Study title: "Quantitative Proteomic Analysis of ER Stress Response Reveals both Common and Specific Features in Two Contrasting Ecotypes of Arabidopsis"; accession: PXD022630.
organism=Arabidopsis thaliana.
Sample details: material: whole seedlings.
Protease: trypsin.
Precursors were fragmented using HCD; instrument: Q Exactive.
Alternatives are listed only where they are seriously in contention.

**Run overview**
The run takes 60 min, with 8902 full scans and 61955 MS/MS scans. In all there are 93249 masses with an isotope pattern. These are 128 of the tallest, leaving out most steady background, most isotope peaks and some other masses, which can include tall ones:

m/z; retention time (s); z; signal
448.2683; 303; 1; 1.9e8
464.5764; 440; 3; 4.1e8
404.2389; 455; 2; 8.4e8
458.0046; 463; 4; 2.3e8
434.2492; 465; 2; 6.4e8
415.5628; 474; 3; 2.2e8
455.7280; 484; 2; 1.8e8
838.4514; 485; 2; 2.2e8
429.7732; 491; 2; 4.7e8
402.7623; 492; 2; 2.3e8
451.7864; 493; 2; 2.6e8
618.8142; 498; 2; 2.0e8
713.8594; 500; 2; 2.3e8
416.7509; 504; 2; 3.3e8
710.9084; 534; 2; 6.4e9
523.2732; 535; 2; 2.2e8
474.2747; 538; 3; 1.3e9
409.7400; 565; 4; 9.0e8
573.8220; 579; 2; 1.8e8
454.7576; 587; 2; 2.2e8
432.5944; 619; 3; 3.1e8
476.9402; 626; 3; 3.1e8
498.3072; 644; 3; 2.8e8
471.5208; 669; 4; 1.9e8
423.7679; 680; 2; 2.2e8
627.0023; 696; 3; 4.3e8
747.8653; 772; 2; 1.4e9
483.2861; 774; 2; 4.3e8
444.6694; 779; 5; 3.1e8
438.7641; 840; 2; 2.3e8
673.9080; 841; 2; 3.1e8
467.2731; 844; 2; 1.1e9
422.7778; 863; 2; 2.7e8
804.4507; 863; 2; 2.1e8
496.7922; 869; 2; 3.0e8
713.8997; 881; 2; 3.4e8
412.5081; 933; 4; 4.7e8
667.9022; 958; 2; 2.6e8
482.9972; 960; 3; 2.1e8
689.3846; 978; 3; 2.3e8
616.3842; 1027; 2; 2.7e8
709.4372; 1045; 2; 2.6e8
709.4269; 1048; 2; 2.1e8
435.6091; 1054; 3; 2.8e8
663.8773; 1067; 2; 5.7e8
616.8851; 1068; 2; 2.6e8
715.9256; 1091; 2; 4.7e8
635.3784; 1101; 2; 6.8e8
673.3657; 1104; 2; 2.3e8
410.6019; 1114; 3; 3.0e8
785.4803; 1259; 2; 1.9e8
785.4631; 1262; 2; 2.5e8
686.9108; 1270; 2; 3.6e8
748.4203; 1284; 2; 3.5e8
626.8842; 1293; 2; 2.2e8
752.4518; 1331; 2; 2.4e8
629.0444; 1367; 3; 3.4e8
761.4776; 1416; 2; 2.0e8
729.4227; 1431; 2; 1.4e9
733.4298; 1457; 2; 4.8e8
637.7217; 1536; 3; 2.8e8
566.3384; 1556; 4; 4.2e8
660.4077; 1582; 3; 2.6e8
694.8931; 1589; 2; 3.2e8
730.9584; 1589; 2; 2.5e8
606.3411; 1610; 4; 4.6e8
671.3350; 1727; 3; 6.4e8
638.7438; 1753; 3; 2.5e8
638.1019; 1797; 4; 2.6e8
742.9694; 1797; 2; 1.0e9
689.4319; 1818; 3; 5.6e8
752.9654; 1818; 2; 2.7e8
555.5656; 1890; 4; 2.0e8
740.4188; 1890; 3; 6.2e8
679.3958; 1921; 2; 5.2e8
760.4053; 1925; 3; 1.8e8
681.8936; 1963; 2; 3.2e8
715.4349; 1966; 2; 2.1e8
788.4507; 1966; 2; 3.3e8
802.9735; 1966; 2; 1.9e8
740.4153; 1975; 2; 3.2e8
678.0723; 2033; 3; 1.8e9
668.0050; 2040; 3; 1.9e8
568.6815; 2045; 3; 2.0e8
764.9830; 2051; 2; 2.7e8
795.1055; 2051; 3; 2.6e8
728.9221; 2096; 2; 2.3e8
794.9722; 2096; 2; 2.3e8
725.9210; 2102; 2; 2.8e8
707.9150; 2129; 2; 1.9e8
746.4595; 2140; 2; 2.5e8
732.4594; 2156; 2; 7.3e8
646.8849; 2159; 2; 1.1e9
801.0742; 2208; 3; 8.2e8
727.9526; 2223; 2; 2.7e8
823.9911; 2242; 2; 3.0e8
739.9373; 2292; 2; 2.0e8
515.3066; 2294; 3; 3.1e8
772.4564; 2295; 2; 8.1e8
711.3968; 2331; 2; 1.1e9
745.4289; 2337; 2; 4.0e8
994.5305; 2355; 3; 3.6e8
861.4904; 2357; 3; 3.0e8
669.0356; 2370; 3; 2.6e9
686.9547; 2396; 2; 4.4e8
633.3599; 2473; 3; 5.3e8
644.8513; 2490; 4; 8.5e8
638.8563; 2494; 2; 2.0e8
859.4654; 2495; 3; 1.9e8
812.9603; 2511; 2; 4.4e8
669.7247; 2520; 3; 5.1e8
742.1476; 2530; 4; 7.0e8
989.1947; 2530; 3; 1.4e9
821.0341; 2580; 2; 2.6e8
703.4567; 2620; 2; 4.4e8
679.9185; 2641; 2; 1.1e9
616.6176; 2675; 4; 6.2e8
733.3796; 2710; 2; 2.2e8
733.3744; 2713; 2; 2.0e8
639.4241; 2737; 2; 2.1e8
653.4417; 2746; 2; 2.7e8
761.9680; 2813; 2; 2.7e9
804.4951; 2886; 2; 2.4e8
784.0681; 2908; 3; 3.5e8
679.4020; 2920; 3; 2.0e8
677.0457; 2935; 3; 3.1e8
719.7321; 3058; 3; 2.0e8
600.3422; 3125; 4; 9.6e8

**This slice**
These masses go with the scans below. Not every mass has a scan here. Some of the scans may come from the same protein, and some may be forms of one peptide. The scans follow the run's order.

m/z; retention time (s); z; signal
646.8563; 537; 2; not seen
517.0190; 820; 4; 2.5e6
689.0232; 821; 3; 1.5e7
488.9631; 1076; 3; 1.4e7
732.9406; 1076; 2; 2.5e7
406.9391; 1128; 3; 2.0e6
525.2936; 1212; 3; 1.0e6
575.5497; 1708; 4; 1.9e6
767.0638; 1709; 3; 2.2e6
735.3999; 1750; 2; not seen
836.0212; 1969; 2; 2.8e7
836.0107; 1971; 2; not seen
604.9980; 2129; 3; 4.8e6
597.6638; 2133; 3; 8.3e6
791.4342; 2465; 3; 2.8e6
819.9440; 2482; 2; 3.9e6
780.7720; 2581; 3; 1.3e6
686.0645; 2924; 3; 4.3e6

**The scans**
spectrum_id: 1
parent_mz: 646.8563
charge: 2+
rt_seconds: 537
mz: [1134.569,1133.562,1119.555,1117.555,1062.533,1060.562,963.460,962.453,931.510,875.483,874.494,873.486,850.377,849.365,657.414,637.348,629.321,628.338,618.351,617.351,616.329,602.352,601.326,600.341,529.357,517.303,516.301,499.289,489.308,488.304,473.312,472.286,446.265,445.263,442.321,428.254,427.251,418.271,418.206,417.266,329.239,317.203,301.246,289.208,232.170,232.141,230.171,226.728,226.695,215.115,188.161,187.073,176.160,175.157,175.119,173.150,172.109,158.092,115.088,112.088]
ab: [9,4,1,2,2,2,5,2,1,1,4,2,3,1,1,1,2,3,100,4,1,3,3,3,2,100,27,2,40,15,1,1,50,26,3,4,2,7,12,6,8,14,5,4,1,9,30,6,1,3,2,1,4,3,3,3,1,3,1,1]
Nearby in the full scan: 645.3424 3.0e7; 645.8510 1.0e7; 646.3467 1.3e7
Top hit: (+229.16)-VLSQTDGEGR with an M+2 precursor 0.90
Peak assignments: immonium R-NH3 112.088, y1-NH3 158.092, y1 175.119, y2-NH3 215.115, intact tag 230.171, y2 232.141, a1 301.246, b1 329.239, y4 418.206, b2 442.321, b3 529.357, b4 657.414, y8 849.365, y8 M+1 850.377, b6 873.486, b6 M+1 874.494, b6 M+2 875.483, y9 962.453, y9 M+1 963.460

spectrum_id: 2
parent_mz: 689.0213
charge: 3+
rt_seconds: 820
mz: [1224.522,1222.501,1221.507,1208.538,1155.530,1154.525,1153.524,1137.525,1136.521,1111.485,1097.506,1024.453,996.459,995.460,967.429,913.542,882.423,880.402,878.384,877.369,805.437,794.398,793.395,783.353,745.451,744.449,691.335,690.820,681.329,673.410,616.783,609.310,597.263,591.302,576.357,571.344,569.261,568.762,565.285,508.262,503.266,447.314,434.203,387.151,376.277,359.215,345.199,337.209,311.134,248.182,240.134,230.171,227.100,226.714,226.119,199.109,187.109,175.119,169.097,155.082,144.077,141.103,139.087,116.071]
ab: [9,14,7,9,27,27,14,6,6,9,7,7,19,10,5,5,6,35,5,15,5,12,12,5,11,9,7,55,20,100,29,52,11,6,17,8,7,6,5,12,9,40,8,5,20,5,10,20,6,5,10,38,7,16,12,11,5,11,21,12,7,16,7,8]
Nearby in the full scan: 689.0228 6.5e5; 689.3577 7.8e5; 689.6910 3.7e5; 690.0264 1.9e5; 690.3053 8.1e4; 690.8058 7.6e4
Top hit: (+229.16)-DYTPSSDTGPAAPEAK(+229.16) 0.90
Peak assignments: internal GPA 226.119, intact tag 230.171, internal PAA 240.134, y4++ 337.209, b1 345.199, y1 376.277, internal PSSD 387.151, y2 447.314, b2 508.262, y3 576.357, b3-H2O 591.302, b3 609.310, y4 673.410, y5 744.449, b5 793.395, b7 995.460, b9 1153.524

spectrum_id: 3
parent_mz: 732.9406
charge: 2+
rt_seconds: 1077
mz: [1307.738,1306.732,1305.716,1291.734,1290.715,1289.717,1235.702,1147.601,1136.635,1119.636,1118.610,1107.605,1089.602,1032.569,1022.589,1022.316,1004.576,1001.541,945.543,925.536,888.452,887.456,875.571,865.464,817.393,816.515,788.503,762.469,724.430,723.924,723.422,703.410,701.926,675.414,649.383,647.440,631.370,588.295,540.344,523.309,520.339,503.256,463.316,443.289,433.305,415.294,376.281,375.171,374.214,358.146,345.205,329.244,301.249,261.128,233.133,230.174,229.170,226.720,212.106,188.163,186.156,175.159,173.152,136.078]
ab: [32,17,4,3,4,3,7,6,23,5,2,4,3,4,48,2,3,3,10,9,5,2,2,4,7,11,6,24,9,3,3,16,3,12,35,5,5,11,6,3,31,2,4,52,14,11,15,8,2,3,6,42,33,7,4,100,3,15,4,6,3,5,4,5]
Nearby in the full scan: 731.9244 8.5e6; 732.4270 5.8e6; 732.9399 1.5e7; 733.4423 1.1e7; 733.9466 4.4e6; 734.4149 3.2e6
Top hit: (+229.16)-VNPYIESGK(+229.16) 0.99
Peak assignments: immonium Y 136.078, internal NP 212.106, intact tag 230.174, internal PY-CO 233.133, internal PY 261.128, a1 301.249, b1 329.244, internal PYI 374.214, internal NPY 375.171, y1 376.281, a2 415.294, y2 433.305, b2 443.289, internal PYIE 503.256, y3 520.339, b3 540.344, y4-H2O 631.370, y4 649.383, a4 675.414, b4 703.410, precursor-NH3++ 724.430, y5 762.469, y6 925.536, b6 945.543, y7-H2O 1004.576, y7 1022.589, b7 1032.569, b8 1089.602, y8 1136.635

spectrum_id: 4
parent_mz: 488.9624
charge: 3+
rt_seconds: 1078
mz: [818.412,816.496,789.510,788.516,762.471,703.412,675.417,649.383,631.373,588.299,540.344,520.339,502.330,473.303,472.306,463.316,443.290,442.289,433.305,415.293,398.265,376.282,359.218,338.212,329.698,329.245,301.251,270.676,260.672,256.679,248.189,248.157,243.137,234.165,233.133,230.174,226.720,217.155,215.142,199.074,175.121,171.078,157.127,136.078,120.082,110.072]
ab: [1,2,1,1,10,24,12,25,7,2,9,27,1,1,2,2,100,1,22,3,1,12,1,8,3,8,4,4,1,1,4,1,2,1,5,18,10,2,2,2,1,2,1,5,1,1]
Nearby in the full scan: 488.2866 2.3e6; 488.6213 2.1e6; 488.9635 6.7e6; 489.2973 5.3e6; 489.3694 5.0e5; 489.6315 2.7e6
The same neutral mass as scan 3, at another charge and at about the same time. Recurring here: scan 3's b2, b3, b4, y1, y2, y3, y4 and y5.
Top hit: (+229.16)-VNPYIESGK(+229.16) 0.99
Peak assignments: immonium Y 136.078, internal IE-CO 215.142, y2++ 217.155, intact tag 230.174, internal IE 243.137, y3++ 260.672, a1 301.251, b1 329.245, y1 376.282, a2 415.293, y2 433.305, b2 443.290, y3-H2O 502.330, y3 520.339, b3 540.344, y4-H2O 631.373, y4 649.383, a4 675.417, b4 703.412, y5 762.471, b5 816.496

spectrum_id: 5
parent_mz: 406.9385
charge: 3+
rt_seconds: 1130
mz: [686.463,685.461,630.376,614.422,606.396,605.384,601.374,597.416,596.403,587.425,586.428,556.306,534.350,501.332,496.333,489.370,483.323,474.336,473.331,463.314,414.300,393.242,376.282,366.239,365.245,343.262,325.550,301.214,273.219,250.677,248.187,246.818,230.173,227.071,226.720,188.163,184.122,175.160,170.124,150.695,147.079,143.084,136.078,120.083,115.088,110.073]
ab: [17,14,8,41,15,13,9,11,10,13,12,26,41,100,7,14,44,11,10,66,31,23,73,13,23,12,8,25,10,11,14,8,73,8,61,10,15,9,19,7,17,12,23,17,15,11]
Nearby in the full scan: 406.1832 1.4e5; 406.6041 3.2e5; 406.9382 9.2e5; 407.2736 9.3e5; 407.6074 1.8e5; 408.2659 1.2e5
Top hit: (+229.16)-AISIAASK(+229.16) 0.99
Peak assignments: internal AA-CO 115.088, internal AA 143.084, intact tag 230.173, a1 273.219, b1 301.214, y1 376.282, b2 414.300, y2 463.314, a3 473.331, b3-H2O 483.323, b3 501.332, y3 534.350, a4 586.428, b4-H2O 596.403, y4 605.384, b4 614.422, b5 685.461

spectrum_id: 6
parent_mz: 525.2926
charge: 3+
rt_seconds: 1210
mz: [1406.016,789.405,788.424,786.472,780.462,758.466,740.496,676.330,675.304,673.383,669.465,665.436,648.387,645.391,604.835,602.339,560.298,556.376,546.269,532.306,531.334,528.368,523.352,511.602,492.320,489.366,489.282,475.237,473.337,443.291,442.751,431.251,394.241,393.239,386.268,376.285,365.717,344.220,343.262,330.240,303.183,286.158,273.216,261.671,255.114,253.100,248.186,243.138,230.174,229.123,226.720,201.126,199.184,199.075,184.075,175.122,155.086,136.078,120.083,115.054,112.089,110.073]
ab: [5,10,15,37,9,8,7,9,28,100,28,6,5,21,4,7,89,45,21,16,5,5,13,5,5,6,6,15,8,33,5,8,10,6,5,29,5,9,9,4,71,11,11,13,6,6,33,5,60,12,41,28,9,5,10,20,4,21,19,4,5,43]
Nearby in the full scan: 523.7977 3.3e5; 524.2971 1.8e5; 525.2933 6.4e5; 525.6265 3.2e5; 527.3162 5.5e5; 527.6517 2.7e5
Top hit: (+229.16)-GGSELLIEAGDQR 0.99
Peak assignments: immonium R-NH3 112.089, y1 175.122, intact tag 230.174, y2-NH3 286.158, y2 303.183, b2 344.220, b3 431.251, y4 475.237, a4 532.306, y5 546.269, b4 560.298, a5 645.391, b5 673.383, a6 758.466, b6 786.472

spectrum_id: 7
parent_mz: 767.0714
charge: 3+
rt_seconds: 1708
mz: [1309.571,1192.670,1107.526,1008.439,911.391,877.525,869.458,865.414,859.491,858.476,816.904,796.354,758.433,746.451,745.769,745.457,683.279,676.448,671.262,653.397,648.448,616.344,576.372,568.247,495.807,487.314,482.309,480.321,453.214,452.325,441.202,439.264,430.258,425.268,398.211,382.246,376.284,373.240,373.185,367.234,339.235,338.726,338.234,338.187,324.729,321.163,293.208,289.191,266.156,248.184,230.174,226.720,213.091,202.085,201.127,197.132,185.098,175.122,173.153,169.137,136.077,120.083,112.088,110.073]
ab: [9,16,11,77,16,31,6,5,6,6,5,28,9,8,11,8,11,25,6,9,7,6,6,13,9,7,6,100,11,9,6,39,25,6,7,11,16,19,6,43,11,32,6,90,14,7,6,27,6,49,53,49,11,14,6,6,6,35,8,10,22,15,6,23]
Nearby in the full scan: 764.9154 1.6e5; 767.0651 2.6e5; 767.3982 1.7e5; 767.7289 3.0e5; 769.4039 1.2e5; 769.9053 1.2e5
Top hit: (+229.16)-HLPVSNISDVPDLDDDYR 0.99
Peak assignments: immonium H 110.073, immonium R-NH3 112.088, immonium Y 136.077, internal PV-CO 169.137, y1 175.122, internal PD-CO 185.098, internal PV 197.132, internal IS 201.127, internal SN 202.085, internal PD 213.091, intact tag 230.174, b3++ 289.191, y2-NH3 321.163, y2 338.187, b4++ 338.726, a1 339.235, b1 367.234, b5-H2O++ 373.240, b5++ 382.246, internal PVSN 398.211, b6-H2O++ 430.258, b6++ 439.264, internal PDLD 441.202, a2 452.325, y3 453.214, b2 480.321, b7++ 495.807, y4 568.247, a4 648.448, internal PDLDDD 671.262, b4 676.448, y5 683.279, b5-H2O 745.457, b5-H2O M+1 746.451, y6 796.354, b6 877.525, y7 911.391, y8 1008.439, y9 1107.526, b9 1192.670, y11 1309.571

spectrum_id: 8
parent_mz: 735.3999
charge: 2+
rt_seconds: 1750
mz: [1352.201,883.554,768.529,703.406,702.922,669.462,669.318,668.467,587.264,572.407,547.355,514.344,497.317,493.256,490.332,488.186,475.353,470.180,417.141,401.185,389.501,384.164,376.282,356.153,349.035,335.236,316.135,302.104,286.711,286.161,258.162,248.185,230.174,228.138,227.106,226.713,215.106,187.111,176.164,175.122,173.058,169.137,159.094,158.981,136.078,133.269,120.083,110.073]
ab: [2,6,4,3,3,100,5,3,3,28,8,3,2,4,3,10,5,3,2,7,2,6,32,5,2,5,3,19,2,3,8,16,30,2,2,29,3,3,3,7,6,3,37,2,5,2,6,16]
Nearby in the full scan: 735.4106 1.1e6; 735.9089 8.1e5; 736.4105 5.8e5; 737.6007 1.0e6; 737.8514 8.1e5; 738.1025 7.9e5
Top hit: DGEWVDVPPVK(+229.16) 0.90
Peak assignments: immonium W 159.094, b2 173.058, internal VD-CO 187.111, internal VD 215.106, intact tag 230.174, internal WV-CO 258.162, internal WV 286.161, b3 302.104, internal EW 316.135, y1 376.282, internal WVD 401.185, y2 475.353, b4 488.186, y3 572.407, y4 669.462, y5 768.529, y6 883.554

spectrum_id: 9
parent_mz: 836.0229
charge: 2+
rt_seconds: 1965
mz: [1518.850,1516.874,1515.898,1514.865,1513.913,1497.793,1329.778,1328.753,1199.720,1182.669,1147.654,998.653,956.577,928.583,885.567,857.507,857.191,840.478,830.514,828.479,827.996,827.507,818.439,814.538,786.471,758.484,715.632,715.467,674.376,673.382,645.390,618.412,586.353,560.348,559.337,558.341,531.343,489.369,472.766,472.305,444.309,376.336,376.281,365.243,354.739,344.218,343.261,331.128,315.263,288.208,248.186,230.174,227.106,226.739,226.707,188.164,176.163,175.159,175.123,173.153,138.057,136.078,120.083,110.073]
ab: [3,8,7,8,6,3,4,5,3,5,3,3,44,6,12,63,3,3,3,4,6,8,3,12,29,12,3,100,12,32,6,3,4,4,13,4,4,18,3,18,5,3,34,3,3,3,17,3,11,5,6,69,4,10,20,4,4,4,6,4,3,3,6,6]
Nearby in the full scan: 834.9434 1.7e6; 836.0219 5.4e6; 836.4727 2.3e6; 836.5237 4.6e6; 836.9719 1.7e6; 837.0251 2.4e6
Top hit: (+229.16)-LESNIAVPEIK(+229.16) 0.99
Peak assignments: internal PE 227.106, intact tag 230.174, a1 315.263, internal ESN 331.128, b1 343.261, y1 376.281, a2 444.309, b2 472.305, y2 489.369, a3 531.343, b3 559.337, b3 M+1 560.348, y3 618.412, a4 645.390, b4 673.382, b4 M+1 674.376, y4 715.467, a5 758.484, b5 786.471, y5 814.538, precursor-NH3++ 827.507, precursor-NH3++ M+1 827.996, b6-NH3 840.478, b6 857.507, y6 885.567, a7 928.583, b7 956.577, y7 998.653, b9 1182.669, y9 1199.720

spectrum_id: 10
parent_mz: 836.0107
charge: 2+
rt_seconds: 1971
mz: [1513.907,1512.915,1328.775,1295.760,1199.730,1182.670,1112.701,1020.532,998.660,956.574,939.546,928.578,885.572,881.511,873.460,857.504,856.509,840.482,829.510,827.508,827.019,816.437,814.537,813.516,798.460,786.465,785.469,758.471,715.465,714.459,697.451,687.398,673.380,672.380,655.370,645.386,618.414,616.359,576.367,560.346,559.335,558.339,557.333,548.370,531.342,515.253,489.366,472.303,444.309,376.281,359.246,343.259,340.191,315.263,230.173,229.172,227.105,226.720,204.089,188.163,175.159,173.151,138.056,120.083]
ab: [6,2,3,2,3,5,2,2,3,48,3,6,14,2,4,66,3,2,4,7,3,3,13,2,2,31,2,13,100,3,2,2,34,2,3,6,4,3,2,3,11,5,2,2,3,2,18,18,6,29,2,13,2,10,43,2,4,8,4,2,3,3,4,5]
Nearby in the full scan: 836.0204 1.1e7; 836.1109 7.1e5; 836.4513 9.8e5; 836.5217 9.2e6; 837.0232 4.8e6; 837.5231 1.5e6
Same precursor as scan 9 and at about the same time. Shared peaks include that scan's y1, y2, y3, y4, y5, y6, y7 and y9.
Top hit: (+229.16)-LESNIAVPEIK(+229.16) 0.90
Peak assignments: internal PE 227.105, intact tag 230.173, a1 315.263, internal PEI 340.191, b1 343.259, y1 376.281, a2 444.309, b2 472.303, y2 489.366, a3 531.342, b3 559.335, b3 M+1 560.346, y3 618.414, a4 645.386, b4-H2O 655.370, b4 673.380, y4-H2O 697.451, y4 715.465, a5 758.471, b5 786.465, y5 814.537, precursor-H2O++ 827.019, precursor-NH3++ 827.508, a6 829.510, b6-NH3 840.482, b6 857.504, y6 885.572, a7 928.578, b7-NH3 939.546, b7 956.574, y7 998.660, y8 1112.701, b9 1182.670, y9 1199.730, b10 1295.760, y10 1328.775

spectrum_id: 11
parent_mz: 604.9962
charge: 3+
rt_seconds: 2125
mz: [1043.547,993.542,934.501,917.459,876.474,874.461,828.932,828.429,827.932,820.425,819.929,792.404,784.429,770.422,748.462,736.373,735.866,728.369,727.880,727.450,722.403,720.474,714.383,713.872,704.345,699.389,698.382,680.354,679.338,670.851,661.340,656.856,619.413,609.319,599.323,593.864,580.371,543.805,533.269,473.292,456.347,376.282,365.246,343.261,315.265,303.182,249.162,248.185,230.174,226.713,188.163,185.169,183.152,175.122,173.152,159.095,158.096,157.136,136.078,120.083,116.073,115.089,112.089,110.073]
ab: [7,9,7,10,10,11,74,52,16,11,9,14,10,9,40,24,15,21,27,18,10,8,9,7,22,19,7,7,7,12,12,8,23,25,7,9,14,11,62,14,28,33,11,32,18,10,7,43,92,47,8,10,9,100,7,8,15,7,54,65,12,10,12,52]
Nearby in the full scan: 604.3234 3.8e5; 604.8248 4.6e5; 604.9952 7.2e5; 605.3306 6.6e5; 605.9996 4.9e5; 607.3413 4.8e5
Top hit: (+229.16)-ILYEMGGVPENIAR with a sodium ion in place of a proton (+21.982 Da); the site is not settled 0.90
Peak assignments: immonium R-NH3 112.089, immonium Y 136.078, y1-NH3 158.096, y1 175.122, intact tag 230.174, a1 315.265, b1 343.261, b2 456.347, y4 473.292, y10++ 533.269, precursor-NH3+++ 599.323, b3 619.413, y12++ 679.338, y6-NH3 704.345, y13++ 735.866, y13++ M+1 736.373, b4 748.462, y9-NH3 917.459, y9 934.501, b7 993.542

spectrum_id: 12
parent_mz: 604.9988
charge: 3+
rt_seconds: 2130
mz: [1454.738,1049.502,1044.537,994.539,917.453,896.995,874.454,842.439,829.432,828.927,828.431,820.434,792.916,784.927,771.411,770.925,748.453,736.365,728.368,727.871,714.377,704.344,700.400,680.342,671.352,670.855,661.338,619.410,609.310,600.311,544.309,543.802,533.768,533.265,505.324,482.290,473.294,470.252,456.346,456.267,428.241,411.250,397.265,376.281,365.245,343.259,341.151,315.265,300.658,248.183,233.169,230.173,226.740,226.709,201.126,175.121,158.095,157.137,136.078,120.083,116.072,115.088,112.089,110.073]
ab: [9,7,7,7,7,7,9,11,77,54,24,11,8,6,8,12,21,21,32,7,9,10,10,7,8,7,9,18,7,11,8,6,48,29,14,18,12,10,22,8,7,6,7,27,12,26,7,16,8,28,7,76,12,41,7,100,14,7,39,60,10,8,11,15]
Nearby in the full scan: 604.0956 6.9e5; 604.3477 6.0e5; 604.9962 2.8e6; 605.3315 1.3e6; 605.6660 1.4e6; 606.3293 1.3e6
The same precursor as scan 11 and at about the same time. Recurring here: scan 11's b1, b2, b3, b4, y1, y4 and y10++.
Top hit: (+229.16)-ILYEMGGVPENIAR with a sodium ion in place of a proton (+21.982 Da) (unlocalised) 0.90
Peak assignments: immonium R-NH3 112.089, immonium Y 136.078, y1-NH3 158.095, y1 175.121, intact tag 230.173, a1 315.265, b1 343.259, y4-NH3 456.267, b2 456.346, y4 473.294, y10++ 533.265, b3 619.410, y6-NH3 704.344, b4 748.453, y7 820.434, y9-NH3 917.453, b11 1454.738

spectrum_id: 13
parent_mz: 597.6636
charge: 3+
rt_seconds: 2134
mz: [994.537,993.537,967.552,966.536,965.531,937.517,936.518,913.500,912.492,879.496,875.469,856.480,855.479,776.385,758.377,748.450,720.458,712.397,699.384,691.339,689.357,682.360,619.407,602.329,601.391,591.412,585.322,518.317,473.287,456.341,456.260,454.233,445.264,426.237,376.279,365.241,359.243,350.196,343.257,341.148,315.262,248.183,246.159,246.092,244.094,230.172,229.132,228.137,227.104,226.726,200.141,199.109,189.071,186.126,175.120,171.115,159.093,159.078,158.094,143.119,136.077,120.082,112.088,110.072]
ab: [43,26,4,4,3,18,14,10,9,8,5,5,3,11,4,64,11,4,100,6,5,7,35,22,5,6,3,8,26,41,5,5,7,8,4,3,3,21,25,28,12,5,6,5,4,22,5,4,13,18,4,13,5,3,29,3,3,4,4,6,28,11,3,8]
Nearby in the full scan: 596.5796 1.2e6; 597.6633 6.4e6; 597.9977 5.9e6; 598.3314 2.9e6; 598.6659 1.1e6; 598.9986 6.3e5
Relative to scan 11, the neutral mass is about 22.00 Da lighter. Shared peaks include that scan's b1, b2, b3, b4, b7, y1 and y4. Moved by the same mass: scan 11's y9 to 912.492.
Top hit: (+229.16)-ILYEMGGVPENIAR 0.99
Peak assignments: immonium R-NH3 112.088, immonium Y 136.077, y1-NH3 158.094, y1 175.120, internal MG 189.071, internal PE-CO 199.109, internal NI-CO 200.141, internal PE 227.104, internal NI 228.137, y2-NH3 229.132, intact tag 230.172, internal EN 244.094, internal MGG 246.092, y2 246.159, a1 315.262, internal PEN 341.148, b1 343.257, y6++ 350.196, y3 359.243, internal PENI 454.233, y4-NH3 456.260, b2 456.341, y4 473.287, a3 591.412, b3-H2O 601.391, y5 602.329, b3 619.407, y6-NH3 682.360, y6 699.384, a4 720.458, b4 748.450, y8 855.479, b5 879.496, y9 912.492, y9 M+1 913.500, b6 936.518, a7 965.531, b7 993.537

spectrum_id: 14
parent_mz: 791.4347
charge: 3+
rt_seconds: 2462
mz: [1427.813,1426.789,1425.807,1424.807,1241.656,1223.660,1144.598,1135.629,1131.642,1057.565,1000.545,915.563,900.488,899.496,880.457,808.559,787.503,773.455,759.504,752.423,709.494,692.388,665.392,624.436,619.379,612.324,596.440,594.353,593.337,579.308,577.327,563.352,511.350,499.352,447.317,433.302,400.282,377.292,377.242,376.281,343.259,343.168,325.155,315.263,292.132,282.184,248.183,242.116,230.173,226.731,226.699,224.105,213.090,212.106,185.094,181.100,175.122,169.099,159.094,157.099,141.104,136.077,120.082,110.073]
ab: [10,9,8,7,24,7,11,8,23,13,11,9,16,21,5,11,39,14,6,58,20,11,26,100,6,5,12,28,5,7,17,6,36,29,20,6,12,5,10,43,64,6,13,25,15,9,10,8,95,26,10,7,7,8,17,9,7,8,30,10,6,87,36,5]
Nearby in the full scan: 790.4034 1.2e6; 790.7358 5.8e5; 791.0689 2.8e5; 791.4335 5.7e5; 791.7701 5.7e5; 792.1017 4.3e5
Top hit: (+229.16)-IPALYQTDPSGTFSAW(+31.99)K(+229.16) 0.90
Peak assignments: immonium F 120.082, immonium Y 136.077, internal PA-CO 141.104, internal PS-CO 157.099, immonium W 159.094, internal PA 169.099, internal PS 185.094, internal DP 213.090, internal PSG-H2O 224.105, intact tag 230.173, internal PSG 242.116, internal PAL 282.184, internal YQ 292.132, a1 315.263, internal PSGT 343.168, b1 343.259, y1 376.281, b3 511.350, y2-NH3 577.327, y2 594.353, a4 596.440, y9-H2O++ 612.324, b4 624.436, y3 665.392, y4 752.423, a5 759.504, b5 787.503, y5 899.496, y5 M+1 900.488, b6 915.563, y6 1000.545, y7 1057.565, b8 1131.642, y8 1144.598, y9 1241.656

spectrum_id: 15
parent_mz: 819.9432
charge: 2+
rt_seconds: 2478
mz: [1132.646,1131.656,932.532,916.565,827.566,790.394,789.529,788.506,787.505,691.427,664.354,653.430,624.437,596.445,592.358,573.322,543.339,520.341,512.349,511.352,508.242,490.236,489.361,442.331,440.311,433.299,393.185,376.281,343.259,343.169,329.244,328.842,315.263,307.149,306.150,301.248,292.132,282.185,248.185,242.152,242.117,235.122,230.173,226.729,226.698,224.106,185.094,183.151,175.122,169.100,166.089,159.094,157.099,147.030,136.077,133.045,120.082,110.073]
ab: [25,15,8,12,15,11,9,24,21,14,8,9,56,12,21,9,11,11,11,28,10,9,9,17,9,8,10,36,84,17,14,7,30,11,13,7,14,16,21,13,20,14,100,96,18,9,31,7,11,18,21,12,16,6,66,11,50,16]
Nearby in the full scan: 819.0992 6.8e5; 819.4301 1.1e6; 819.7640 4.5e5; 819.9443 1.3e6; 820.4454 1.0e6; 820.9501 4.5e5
Compared with scan 14, this peptide measures about 733.41 Da lighter. The peaks in common include that scan's b1, b3, b4, b5 and b8. Shifted by that mass: scan 14's y5 to 166.089 (y1 here), y9 to 508.242 (y5 here).
Top hit: (+229.16)-IPALYQTDPSGTF 0.99
Peak assignments: immonium F 120.082, immonium Y 136.077, y1 166.089, internal PSG-H2O 224.106, intact tag 230.173, internal PSG 242.117, internal PAL 282.185, y3-H2O 306.150, a1 315.263, internal PSGT 343.169, b1 343.259, y4-H2O 393.185, b2 440.311, y5-H2O 490.236, y5 508.242, b3 511.352, b3 M+1 512.349, a4 596.445, b4 624.437, b5 787.505, b8 1131.656

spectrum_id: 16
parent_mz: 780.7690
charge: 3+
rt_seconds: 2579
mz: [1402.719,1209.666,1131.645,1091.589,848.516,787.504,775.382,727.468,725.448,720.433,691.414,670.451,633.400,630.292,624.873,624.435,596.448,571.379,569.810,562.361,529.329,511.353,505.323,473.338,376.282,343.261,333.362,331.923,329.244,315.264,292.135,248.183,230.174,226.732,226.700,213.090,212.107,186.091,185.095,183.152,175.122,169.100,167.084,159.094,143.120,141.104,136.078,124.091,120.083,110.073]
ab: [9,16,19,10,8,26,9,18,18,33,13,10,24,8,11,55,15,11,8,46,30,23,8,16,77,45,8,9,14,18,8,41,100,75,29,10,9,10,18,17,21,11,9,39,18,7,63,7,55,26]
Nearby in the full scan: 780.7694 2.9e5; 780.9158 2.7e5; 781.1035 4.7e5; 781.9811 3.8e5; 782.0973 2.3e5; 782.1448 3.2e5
Compared with scan 14, the neutral mass is about 32.00 Da lighter. Shared peaks include scan 14's b1, b3, b4, b5, b8 and y1. Moved by the same mass: scan 14's y2 to 562.361, y3 to 633.400, y4 to 720.433, y9 to 1209.666.
Top hit: (+229.16)-IPALYQTDPSGTFSAWK(+229.16) 0.99
Peak assignments: immonium F 120.083, immonium Y 136.078, internal PA-CO 141.104, immonium W 159.094, internal PS-H2O 167.084, internal PA 169.100, internal PS 185.095, internal DP 213.090, intact tag 230.174, internal YQ 292.135, a1 315.264, b1 343.261, y1 376.282, b3 511.353, y2 562.361, a4 596.448, b4 624.435, y3 633.400, y4 720.433, b5 787.504, b8 1131.645, y9 1209.666

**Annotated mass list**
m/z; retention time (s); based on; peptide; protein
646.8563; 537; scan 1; (+229.16)-VLSQTDGEGR with an M+2 precursor; ACO4
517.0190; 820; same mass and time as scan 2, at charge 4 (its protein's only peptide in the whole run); (+229.16)-DYTPSSDTGPAAPEAK(+229.16); At3g13930 (rests on one peptide)
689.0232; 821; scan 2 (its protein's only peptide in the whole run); (+229.16)-DYTPSSDTGPAAPEAK(+229.16); At3g13930 (rests on one peptide)
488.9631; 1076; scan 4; (+229.16)-VNPYIESGK(+229.16); AOR (A0A178WJ25)
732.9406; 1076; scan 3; (+229.16)-VNPYIESGK(+229.16); AOR (A0A178WJ25)
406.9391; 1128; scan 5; (+229.16)-AISIAASK(+229.16); rpl16 (or a close relative)
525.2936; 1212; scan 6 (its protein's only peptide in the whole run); (+229.16)-GGSELLIEAGDQR; GET3D (rests on one peptide)
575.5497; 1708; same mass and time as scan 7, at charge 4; (+229.16)-HLPVSNISDVPDLDDDYR; ACO4
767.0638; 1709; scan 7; (+229.16)-HLPVSNISDVPDLDDDYR; ACO4
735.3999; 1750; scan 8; DGEWVDVPPVK(+229.16); ACO4
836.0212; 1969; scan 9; (+229.16)-LESNIAVPEIK(+229.16); AOR (A0A178WJ25)
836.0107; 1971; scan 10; (+229.16)-LESNIAVPEIK(+229.16); AOR (A0A178WJ25)
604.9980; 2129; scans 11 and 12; (+229.16)-ILYEMGGVPENIAR and a sodium ion in place of a proton (+21.982 Da), position not fixed by the fragments; rpl16
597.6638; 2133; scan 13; (+229.16)-ILYEMGGVPENIAR; rpl16
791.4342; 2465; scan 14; (+229.16)-IPALYQTDPSGTFSAW(+31.99)K(+229.16); PAD1
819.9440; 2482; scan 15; (+229.16)-IPALYQTDPSGTF; PAD1
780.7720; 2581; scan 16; (+229.16)-IPALYQTDPSGTFSAWK(+229.16); PAD1
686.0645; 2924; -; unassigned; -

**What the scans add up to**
- Scans 1, 7 and 8: 3 peptides of 1-aminocyclopropane-1-carboxylate oxidase 4 (ACO4, Q06588). These scans cover residues 94-111, 200-210 and 236-245 of its 323 residues.
- Scans 3, 4, 9 and 10: 2 peptides of AOR (AXX17_At1g24910, A0A178WJ25). These scans cover residues 94-104 and 340-348 of its 386 residues.
- Scans 5, 11, 12 and 13: 2 peptides of Large ribosomal subunit protein uL16c (rpl16, P56793). These scans cover residues 102-115 and 117-124 of its 135 residues. 1 of the peptides could also come from a close relative.
- Scans 14, 15 and 16: 2 peptides of Proteasome subunit alpha type-7-A (PAD1, P30186). These scans cover residues 143-159 of its 250 residues.